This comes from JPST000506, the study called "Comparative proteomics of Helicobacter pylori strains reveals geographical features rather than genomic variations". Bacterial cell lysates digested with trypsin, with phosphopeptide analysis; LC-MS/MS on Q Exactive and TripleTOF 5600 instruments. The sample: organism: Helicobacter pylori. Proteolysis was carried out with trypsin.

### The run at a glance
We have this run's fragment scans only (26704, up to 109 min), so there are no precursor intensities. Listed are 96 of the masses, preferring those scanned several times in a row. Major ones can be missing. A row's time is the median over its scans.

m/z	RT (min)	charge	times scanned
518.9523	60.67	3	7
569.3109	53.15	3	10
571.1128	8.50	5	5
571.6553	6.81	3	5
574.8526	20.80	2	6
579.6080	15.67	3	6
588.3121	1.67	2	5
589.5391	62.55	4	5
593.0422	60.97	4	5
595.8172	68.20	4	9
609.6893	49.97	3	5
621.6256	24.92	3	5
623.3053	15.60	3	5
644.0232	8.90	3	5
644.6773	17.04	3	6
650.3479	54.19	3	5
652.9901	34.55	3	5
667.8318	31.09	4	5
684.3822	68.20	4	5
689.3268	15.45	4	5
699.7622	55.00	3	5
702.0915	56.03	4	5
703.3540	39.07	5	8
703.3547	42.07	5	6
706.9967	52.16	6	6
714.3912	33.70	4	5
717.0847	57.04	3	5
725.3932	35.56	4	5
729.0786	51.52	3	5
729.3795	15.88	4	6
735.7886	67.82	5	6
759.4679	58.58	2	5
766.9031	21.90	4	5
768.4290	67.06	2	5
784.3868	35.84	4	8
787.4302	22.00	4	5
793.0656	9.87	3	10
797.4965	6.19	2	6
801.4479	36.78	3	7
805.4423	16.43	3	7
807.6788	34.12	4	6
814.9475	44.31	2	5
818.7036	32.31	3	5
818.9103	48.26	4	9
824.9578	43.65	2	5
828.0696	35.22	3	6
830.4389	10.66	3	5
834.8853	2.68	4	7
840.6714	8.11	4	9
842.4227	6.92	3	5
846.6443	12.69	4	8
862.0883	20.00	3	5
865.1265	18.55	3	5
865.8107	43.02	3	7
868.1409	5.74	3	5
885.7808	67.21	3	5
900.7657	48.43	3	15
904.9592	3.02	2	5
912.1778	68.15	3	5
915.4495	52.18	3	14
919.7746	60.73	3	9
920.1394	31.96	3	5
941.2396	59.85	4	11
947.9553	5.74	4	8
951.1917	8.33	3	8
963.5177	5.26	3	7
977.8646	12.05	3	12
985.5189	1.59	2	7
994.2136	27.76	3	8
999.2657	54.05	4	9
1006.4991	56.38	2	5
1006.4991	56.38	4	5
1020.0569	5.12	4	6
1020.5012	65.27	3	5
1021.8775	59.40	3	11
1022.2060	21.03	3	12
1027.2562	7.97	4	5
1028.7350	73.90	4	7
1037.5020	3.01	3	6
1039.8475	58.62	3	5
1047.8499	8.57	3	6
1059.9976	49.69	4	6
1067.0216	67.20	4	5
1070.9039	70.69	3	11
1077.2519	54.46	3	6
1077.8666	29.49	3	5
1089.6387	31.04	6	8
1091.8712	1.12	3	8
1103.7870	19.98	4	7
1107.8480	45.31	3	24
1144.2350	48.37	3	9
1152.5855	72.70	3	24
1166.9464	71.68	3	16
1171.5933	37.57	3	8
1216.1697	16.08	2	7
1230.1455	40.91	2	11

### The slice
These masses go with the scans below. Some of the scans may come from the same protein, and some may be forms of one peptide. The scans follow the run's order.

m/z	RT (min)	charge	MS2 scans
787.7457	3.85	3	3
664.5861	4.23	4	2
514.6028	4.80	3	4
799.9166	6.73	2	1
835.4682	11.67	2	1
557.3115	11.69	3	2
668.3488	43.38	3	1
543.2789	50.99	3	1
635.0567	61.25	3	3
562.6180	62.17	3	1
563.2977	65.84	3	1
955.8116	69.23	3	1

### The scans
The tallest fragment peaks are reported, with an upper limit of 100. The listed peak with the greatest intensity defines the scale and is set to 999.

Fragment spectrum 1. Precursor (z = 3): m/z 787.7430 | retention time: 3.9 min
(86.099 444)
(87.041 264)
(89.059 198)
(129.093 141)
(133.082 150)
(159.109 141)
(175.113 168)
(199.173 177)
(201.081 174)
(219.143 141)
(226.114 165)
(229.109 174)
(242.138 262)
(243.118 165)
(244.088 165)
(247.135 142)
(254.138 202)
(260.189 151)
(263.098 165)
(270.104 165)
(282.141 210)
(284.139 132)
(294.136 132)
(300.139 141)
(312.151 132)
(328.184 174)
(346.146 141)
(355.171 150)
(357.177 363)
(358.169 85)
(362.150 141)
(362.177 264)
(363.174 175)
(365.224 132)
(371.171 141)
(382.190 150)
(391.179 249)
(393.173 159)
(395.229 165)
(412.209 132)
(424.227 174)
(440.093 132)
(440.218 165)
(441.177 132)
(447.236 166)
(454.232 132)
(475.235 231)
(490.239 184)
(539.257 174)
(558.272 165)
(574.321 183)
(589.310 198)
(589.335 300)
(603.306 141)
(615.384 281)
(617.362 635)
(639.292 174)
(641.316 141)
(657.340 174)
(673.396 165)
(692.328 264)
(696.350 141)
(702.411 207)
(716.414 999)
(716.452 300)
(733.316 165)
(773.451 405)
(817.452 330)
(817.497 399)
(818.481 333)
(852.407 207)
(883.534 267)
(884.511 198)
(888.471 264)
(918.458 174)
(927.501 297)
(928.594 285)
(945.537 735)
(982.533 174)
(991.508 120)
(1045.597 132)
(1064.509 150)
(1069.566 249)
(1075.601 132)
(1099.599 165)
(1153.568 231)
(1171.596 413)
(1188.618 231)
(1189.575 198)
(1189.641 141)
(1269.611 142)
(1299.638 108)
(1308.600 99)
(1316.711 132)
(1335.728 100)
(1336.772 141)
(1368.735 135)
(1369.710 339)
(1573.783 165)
Leading candidate: VFDIQITDLQNEQTVSEILR - 99%
Matched peaks: 86.099 -> L/I immonium, 175.113 -> y1, 219.143 -> a2, 247.135 -> b2, 357.177 -> internal DIQ, 362.177 -> b3, 603.306 -> b5, 617.362 -> y5, 716.414 -> b6, 817.452 -> b7, 817.497 -> y7, 927.501 -> y8-H2O, 945.537 -> y8, 991.508 -> y17-H2O^2, 1045.597 -> b9, 1171.596 -> y10-NH3, 1188.618 -> y10, 1189.641 -> y10 M+1, 1269.611 -> b11-H2O, 1299.638 -> y11-NH3, 1316.711 -> y11

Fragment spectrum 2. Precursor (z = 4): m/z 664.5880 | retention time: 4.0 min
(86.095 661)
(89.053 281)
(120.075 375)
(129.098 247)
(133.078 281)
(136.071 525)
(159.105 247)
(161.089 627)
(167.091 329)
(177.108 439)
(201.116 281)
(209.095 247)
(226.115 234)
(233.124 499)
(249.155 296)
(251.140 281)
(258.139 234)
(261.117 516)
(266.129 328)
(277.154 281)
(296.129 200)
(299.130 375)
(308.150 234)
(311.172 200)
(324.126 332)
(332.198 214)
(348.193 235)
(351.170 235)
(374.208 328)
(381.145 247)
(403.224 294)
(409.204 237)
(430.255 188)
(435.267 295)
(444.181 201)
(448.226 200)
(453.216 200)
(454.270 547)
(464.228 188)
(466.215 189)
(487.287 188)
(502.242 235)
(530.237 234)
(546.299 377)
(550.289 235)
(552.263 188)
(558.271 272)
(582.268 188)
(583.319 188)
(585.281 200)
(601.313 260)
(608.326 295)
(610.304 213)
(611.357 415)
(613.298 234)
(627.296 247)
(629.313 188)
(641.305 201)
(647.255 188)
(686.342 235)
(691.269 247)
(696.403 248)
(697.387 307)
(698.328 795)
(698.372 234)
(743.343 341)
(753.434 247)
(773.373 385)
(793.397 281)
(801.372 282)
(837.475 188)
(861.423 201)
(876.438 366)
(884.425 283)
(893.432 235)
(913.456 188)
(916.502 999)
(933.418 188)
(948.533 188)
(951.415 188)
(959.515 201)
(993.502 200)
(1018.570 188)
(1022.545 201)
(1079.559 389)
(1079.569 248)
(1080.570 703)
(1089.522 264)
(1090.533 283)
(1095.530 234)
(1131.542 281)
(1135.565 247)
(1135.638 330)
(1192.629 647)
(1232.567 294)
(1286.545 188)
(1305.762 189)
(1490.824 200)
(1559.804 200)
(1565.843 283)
Leading candidate: TSSVAYSHASVPYLLYYLE(+57.02)HGLK - 20% or TSSVAYSHASVPYLLYYLEH(+57.02)GLK - 5% or something else - 75%
The site of the modification is ambiguous.
Matched peaks (best match): 86.095 -> L/I immonium, 161.089 -> a2, 374.208 -> internal PYL, 454.270 -> y4, 487.287 -> internal PYLL, 585.281 -> b12-H2O^2, 608.326 -> y15^3, 753.434 -> y6, 861.423 -> b16-H2O^2, 876.438 -> y14^2, 916.502 -> y7, 1079.559 -> y8, 1090.533 -> b11, 1192.629 -> y9, 1305.762 -> y10, 1565.843 -> y12

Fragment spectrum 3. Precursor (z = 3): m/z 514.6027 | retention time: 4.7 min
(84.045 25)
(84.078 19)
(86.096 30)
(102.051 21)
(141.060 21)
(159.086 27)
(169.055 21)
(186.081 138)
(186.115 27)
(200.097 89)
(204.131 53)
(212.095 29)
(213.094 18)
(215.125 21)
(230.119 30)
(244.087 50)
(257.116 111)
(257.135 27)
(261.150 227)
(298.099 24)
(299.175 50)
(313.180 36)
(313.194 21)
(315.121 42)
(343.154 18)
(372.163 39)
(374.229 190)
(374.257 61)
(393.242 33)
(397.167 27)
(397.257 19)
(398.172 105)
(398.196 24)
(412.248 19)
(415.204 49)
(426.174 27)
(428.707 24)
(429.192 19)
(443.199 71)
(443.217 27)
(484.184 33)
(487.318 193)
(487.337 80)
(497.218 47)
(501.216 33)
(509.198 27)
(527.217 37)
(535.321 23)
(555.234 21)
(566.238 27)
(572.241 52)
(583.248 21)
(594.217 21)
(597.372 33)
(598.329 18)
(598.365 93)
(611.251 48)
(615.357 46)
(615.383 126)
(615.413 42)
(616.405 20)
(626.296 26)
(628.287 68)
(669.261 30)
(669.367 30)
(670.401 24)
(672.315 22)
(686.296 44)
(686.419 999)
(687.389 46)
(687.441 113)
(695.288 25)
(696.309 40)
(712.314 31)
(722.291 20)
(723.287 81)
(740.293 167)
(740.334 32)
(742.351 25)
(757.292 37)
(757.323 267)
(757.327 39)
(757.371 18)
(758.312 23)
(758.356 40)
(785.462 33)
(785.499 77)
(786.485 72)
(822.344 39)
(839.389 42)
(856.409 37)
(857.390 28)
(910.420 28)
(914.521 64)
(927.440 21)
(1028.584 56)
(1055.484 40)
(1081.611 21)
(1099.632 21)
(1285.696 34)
Leading candidate: ANAWANEVAQILGGK - 99%
Matched peaks: 84.045 -> E-H2O immonium, 84.078 -> K-NH3 immonium, 86.096 -> L/I immonium, 169.055 -> b2-NH3, 186.081 -> b2, 204.131 -> y2, 244.087 -> internal NE, 257.116 -> b3, 261.150 -> y3, 299.175 -> internal VAQ, 313.180 -> internal AQI, 372.163 -> internal NAW, 374.229 -> y4, 393.242 -> y8^2, 412.248 -> internal VAQI, 415.204 -> a4, 426.174 -> b4-NH3, 443.199 -> b4, 487.318 -> y5, 497.218 -> b5-NH3, 501.216 -> internal WANE, 598.365 -> y6-NH3, 611.251 -> b6-NH3, 615.383 -> y6, 628.287 -> b6, 669.367 -> y7-NH3, 686.419 -> y7, 740.293 -> b7-NH3, 757.327 -> b7, 785.499 -> y8, 839.389 -> b8-NH3, 856.409 -> b8, 910.420 -> b9-NH3, 914.521 -> y9, 927.440 -> b9, 1028.584 -> y10, 1055.484 -> b10, 1081.611 -> y11-H2O, 1099.632 -> y11, 1285.696 -> y12

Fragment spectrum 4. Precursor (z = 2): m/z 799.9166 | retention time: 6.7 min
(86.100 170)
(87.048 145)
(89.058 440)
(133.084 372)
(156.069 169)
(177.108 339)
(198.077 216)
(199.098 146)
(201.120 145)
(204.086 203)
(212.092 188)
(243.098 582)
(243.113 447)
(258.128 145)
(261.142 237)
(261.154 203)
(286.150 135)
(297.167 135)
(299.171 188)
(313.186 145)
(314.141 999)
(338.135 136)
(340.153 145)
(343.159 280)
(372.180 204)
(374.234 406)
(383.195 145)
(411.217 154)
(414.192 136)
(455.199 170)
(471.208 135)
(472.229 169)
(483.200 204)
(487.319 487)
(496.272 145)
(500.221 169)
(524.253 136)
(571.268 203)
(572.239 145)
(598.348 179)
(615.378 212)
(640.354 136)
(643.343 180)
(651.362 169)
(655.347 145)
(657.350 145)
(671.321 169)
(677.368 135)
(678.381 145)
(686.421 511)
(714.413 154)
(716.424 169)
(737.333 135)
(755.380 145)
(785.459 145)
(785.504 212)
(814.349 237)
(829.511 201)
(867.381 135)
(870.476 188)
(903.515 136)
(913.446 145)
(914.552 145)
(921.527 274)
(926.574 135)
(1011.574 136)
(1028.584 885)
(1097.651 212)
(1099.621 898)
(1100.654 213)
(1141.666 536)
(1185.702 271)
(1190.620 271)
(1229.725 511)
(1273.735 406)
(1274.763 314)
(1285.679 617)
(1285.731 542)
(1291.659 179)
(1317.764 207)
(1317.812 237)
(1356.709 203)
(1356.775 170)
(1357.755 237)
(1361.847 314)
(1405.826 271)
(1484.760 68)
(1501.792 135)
Relative to scan 3, the neutral mass is about 57.03 Da heavier. Shared peaks include that scan's y4, y5, y6, y7, y8, y10, y11 and y12. Moved by the same mass: scan 3's b2 to 243.113, b3 to 314.141, b4 to 500.221, b7 to 814.349, b8 to 913.446.
Leading candidate: (+57.02)-ANAWANEVAQILGGK - 70% or something else - 30%
Matched peaks: 243.113 -> b2, 261.154 -> y3, 286.150 -> a3, 299.171 -> internal VAQ, 313.186 -> internal AQI, 314.141 -> b3, 343.159 -> internal NEV, 374.234 -> y4, 414.192 -> internal ANEV, 472.229 -> a4, 483.200 -> b4-NH3, 487.319 -> y5, 500.221 -> b4, 571.268 -> b5, 598.348 -> y6-NH3, 615.378 -> y6, 643.343 -> y12^2, 686.421 -> y7, 785.504 -> y8, 814.349 -> b7, 913.446 -> b8, 914.552 -> y9, 1011.574 -> y10-NH3, 1028.584 -> y10, 1099.621 -> y11, 1285.679 -> y12, 1356.709 -> y13

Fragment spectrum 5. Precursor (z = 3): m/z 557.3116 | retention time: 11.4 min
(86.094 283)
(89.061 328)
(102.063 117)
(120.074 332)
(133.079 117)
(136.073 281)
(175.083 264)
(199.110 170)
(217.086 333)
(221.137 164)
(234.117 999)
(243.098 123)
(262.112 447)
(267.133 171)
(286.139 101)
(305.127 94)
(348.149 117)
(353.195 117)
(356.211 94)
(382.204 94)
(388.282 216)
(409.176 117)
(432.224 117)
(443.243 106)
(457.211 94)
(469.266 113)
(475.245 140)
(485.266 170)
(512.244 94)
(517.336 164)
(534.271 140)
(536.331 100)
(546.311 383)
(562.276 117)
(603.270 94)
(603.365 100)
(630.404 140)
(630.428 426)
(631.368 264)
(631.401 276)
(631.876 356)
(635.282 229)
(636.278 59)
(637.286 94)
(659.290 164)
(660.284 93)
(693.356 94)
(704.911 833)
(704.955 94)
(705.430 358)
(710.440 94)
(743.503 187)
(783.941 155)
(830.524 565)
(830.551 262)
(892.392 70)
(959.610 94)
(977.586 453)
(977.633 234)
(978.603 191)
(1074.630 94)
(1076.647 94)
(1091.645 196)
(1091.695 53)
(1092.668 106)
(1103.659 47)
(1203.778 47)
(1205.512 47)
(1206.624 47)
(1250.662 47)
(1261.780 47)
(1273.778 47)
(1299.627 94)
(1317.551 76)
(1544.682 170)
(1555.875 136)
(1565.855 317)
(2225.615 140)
Leading candidate: NFFGLNFSLLEIKK - 99%
Matched peaks: 86.094 -> L/I immonium, 234.117 -> a2, 262.112 -> b2, 356.211 -> internal LLE, 388.282 -> y3, 409.176 -> b3, 432.224 -> internal FGLN, 443.243 -> internal SLLE, 517.336 -> y4, 546.311 -> y9^2, 562.276 -> b5-NH3, 630.428 -> y5, 631.368 -> y11^2, 631.876 -> y11^2 M+1, 693.356 -> b6, 704.911 -> y12^2, 743.503 -> y6, 830.524 -> y7, 959.610 -> y8-H2O, 977.586 -> y8, 978.603 -> y8 M+1, 1074.630 -> y9-NH3, 1091.645 -> y9, 1261.780 -> y11, 1555.875 -> y13

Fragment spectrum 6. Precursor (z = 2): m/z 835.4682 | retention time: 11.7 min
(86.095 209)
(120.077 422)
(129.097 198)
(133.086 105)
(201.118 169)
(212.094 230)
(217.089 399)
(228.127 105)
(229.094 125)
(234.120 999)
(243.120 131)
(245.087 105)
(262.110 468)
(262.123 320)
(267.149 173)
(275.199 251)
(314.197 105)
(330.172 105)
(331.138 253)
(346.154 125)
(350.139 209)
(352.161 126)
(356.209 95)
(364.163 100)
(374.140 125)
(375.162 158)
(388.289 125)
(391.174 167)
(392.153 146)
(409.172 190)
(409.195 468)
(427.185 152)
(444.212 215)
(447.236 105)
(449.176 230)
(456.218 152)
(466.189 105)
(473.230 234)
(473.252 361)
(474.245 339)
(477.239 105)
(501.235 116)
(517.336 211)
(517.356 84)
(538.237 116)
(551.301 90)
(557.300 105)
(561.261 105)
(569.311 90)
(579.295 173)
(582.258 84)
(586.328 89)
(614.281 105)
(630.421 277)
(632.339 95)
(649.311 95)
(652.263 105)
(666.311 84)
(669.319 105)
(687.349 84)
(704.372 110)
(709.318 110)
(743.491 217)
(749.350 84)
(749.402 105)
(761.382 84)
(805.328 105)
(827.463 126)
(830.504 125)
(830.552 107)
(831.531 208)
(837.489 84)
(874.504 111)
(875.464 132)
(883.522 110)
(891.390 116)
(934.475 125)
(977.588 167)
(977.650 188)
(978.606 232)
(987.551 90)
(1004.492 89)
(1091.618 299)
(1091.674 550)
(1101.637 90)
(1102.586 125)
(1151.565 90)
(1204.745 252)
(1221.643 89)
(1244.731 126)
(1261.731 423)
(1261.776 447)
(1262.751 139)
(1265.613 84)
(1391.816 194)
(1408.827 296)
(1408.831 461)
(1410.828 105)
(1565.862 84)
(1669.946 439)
The same neutral mass as scan 5, at another charge and at about the same time. The peaks in common include scan 5's y3, y4, y5, y6 and y8.
Leading candidate: NFFGLNFSLLEIKK - 99%
Matched peaks: 86.095 -> L/I immonium, 234.120 -> a2, 245.087 -> b2-NH3, 262.123 -> b2, 275.199 -> y2, 352.161 -> internal FFG, 388.289 -> y3, 391.174 -> b3-H2O, 392.153 -> b3-NH3, 409.195 -> b3, 449.176 -> b4-NH3, 517.336 -> y4, 551.301 -> a5, 561.261 -> b5-H2O, 579.295 -> b5, 630.421 -> y5, 743.491 -> y6, 830.552 -> y7, 977.588 -> y8, 1091.618 -> y9, 1204.745 -> y10, 1244.731 -> y11-NH3, 1261.731 -> y11, 1262.751 -> y11 M+1, 1265.613 -> b11-NH3, 1391.816 -> y12-NH3, 1408.827 -> y12, 1669.946 -> parent

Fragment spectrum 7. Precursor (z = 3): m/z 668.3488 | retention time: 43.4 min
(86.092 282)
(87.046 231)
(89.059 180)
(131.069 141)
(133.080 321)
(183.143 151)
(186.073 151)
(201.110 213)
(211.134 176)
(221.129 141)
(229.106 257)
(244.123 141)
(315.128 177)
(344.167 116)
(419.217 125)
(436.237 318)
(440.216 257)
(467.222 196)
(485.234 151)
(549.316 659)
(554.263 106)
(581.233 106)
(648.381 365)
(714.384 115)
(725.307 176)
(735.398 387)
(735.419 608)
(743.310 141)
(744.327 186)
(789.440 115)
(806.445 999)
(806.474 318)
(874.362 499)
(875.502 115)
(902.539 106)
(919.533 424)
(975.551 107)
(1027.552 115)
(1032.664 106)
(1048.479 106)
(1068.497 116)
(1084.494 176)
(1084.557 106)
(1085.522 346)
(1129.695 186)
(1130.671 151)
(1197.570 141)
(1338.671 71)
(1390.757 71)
Leading candidate: EAANVEEMPLIASVIFNR - 99%
Matched peaks: 244.123 -> a3, 419.217 -> y3-NH3, 436.237 -> y3, 467.222 -> b5-H2O, 485.234 -> b5, 549.316 -> y4, 648.381 -> y5, 725.307 -> b7-H2O, 735.419 -> y6, 743.310 -> b7, 789.440 -> y7-NH3, 806.445 -> y7, 874.362 -> b8, 902.539 -> y8-NH3, 919.533 -> y8, 1084.494 -> b10, 1129.695 -> y10, 1197.570 -> b11, 1338.671 -> b13-NH3

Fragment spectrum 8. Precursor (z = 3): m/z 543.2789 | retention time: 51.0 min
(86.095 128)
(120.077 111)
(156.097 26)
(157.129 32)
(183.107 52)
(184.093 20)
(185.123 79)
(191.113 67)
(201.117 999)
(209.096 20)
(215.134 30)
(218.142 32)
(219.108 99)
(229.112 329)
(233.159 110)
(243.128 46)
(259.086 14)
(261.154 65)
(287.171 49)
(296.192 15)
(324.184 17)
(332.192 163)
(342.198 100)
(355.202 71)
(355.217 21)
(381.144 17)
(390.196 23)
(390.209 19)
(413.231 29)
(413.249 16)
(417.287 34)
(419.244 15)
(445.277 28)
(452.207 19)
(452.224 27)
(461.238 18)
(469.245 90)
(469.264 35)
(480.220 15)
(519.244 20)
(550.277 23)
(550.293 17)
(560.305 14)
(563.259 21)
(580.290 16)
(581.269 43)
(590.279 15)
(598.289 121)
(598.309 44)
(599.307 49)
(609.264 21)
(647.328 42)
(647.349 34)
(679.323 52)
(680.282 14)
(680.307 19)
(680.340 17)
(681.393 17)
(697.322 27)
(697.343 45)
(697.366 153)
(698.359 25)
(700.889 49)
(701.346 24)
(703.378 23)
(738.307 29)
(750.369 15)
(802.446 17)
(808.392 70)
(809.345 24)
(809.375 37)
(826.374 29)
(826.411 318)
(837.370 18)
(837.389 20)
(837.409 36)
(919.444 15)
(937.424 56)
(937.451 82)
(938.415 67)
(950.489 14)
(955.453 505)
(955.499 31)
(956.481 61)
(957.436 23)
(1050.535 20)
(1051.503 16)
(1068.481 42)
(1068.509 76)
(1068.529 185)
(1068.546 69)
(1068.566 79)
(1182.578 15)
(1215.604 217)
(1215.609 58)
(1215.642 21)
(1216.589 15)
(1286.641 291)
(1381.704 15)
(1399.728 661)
Leading candidate: DILAFLEEVENHAK - 99%
Matched peaks: 86.095 -> L/I immonium, 201.117 -> a2, 215.134 -> internal LE-CO, 218.142 -> y2, 219.108 -> internal AF, 229.112 -> b2, 243.128 -> internal LE, 261.154 -> internal FL, 324.184 -> b3-H2O, 332.192 -> internal LAF, 342.198 -> b3, 355.202 -> y3, 381.144 -> internal ENH, 390.196 -> internal FLE, 413.231 -> b4, 445.277 -> internal ILAF, 452.224 -> y4-NH3, 461.238 -> internal AFLE, 469.245 -> y4, 480.220 -> internal VENH, 519.244 -> internal FLEE, 560.305 -> b5, 580.290 -> y5-H2O, 581.269 -> y5-NH3, 598.289 -> y5, 599.307 -> y10-H2O^2, 680.340 -> y6-NH3, 697.343 -> b12-NH3^2, 697.366 -> y6, 698.359 -> y6 M+1, 802.446 -> b7, 808.392 -> y7-H2O, 809.375 -> y7-NH3, 826.411 -> y7, 937.451 -> y8-H2O, 938.415 -> y8-NH3, 955.453 -> y8, 1050.535 -> y9-H2O, 1051.503 -> y9-NH3, 1068.529 -> y9, 1215.604 -> y10, 1216.589 -> y10 M+1, 1286.641 -> y11, 1381.704 -> y12-H2O, 1399.728 -> y12

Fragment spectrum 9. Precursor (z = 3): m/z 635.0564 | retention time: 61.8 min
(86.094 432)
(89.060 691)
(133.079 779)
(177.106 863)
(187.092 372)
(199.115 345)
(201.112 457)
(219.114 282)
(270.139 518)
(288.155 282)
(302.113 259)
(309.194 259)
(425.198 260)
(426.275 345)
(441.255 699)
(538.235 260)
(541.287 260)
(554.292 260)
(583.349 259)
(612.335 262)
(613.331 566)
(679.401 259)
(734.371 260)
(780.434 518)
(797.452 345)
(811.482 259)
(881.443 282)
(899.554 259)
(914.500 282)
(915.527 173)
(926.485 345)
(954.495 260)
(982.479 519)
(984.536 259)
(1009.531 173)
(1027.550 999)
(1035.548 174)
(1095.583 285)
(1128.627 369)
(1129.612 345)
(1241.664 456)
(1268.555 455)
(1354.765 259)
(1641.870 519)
Leading candidate: none found

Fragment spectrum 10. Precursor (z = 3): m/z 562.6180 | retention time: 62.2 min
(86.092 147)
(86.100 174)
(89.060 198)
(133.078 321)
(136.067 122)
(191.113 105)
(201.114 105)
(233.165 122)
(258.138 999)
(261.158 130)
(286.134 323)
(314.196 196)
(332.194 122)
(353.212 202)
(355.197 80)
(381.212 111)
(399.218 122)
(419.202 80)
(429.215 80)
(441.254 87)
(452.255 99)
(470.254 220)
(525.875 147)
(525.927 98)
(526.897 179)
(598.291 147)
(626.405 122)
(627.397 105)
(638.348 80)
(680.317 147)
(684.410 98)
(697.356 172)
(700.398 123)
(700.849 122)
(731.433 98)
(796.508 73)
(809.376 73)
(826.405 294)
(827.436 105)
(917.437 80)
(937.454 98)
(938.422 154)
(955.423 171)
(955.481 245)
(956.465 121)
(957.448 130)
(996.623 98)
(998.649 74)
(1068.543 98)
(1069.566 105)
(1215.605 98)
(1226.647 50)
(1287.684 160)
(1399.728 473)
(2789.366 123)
Leading candidate: DILEFLEEVENHAK - 99%
Matched peaks: 314.196 -> a3, 355.197 -> y3, 598.291 -> y5, 680.317 -> y6-NH3, 697.356 -> y6, 809.376 -> y7-NH3, 826.405 -> y7, 937.454 -> y8-H2O, 938.422 -> y8-NH3, 955.423 -> y8, 1068.543 -> y9, 1215.605 -> y10

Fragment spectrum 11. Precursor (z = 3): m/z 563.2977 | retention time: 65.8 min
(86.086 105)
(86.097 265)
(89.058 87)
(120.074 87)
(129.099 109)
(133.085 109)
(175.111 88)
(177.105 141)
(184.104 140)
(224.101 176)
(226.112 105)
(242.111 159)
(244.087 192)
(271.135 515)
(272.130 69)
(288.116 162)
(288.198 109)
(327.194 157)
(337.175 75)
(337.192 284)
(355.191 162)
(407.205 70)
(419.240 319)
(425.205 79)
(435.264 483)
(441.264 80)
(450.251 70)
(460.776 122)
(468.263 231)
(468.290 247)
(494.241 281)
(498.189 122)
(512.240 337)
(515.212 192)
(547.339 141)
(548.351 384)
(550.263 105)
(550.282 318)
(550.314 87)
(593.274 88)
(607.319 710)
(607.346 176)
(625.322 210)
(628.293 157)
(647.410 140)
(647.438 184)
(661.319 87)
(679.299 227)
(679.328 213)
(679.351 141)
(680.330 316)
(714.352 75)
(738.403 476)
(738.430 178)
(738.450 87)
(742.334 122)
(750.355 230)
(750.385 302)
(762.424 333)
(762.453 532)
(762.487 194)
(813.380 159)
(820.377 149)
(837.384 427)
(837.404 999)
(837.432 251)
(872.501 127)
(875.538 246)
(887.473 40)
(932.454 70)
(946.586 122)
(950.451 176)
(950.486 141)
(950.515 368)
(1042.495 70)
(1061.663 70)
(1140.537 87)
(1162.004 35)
Leading candidate: DQGVDINALDVLFLR - 90%
Matched peaks: 86.097 -> L/I immonium, 244.087 -> b2, 288.198 -> y2, 435.264 -> y3, 441.264 -> internal LDVL, 498.189 -> b5-NH3, 515.212 -> b5, 548.351 -> y4, 628.293 -> b6, 647.438 -> y5, 742.334 -> b7, 762.453 -> y6, 813.380 -> b8, 875.538 -> y7, 946.586 -> y8, 1140.537 -> b11

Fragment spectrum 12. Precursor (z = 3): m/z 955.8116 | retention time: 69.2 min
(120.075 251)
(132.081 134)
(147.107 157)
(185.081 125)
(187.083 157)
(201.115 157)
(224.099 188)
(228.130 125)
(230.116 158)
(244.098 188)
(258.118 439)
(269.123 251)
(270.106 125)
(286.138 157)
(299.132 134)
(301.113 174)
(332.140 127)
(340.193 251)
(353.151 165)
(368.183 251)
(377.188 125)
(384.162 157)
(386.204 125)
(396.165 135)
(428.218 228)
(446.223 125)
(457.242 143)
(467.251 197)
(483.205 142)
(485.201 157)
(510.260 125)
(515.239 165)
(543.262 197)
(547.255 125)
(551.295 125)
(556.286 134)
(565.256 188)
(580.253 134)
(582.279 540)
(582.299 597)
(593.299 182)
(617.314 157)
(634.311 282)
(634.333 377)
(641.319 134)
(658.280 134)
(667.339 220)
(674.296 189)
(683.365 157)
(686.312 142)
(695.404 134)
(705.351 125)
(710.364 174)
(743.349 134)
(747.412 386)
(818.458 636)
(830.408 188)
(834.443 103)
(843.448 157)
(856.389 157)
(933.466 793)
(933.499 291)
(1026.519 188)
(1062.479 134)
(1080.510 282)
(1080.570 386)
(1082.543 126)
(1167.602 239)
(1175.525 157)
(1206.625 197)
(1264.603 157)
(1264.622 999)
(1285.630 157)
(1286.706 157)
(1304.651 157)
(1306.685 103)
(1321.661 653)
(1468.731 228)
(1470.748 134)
Leading candidate: AWGLSSTPGNVVDIFGPSFN(+0.98)AINEMIK - 90%
Matched peaks: 147.107 -> y1, 258.118 -> b2, 269.123 -> internal PGN, 286.138 -> internal STP, 428.218 -> b4, 467.251 -> y8^2, 617.314 -> y5-NH3, 634.333 -> y5, 747.412 -> y6, 818.458 -> y7, 933.466 -> y8, 1080.510 -> y9, 1167.602 -> y10, 1264.622 -> y11, 1304.651 -> y25^2, 1321.661 -> y12, 1468.731 -> y13

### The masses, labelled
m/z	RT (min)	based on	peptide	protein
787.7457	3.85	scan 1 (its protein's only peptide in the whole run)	VFDIQITDLQNEQTVSEILR	Cag pathogenicity island protein (A0ABD4B454) (rests on one peptide)
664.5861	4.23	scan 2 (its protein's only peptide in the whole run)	TSSVAYSHASVPYLLYYLE(+57.02)HGLK (only a guess)	a variant or close relative of Alanine dehydrogenase 1 (A0AB36KHG9), if the peptide is right (rests on one peptide)
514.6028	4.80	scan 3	ANAWANEVAQILGGK	a variant or close relative of alaS
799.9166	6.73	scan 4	(+57.02)-ANAWANEVAQILGGK (uncertain)	a variant or close relative of alaS, if the peptide is right
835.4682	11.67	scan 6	NFFGLNFSLLEIKK	alaS
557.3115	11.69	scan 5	NFFGLNFSLLEIKK	alaS
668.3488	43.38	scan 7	EAANVEEMPLIASVIFNR	mltG
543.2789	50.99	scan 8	DILAFLEEVENHAK	gyrB
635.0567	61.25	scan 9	unlabelled	-
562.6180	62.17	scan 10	DILEFLEEVENHAK	a variant or close relative of gyrB
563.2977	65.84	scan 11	DQGVDINALDVLFLR	a variant or close relative of mltG
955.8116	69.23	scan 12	AWGLSSTPGNVVDIFGPSFN(+0.98)AINEMIK	SabA N-terminal extracellular adhesion domain-containing protein (A0AAX0RKH3)

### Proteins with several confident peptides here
- Scans 3, 5 and 6: 2 peptides of Alanine--tRNA ligase (alaS, P56452) or of its close relatives. Scan 4 may belong here too.
- Scans 7 and 11: 2 peptides of Endolytic murein transglycosylase (mltG, O25309) or of its close relatives.
- Scans 8 and 10: 2 peptides of DNA gyrase subunit B (gyrB, P55992) or of its close relatives.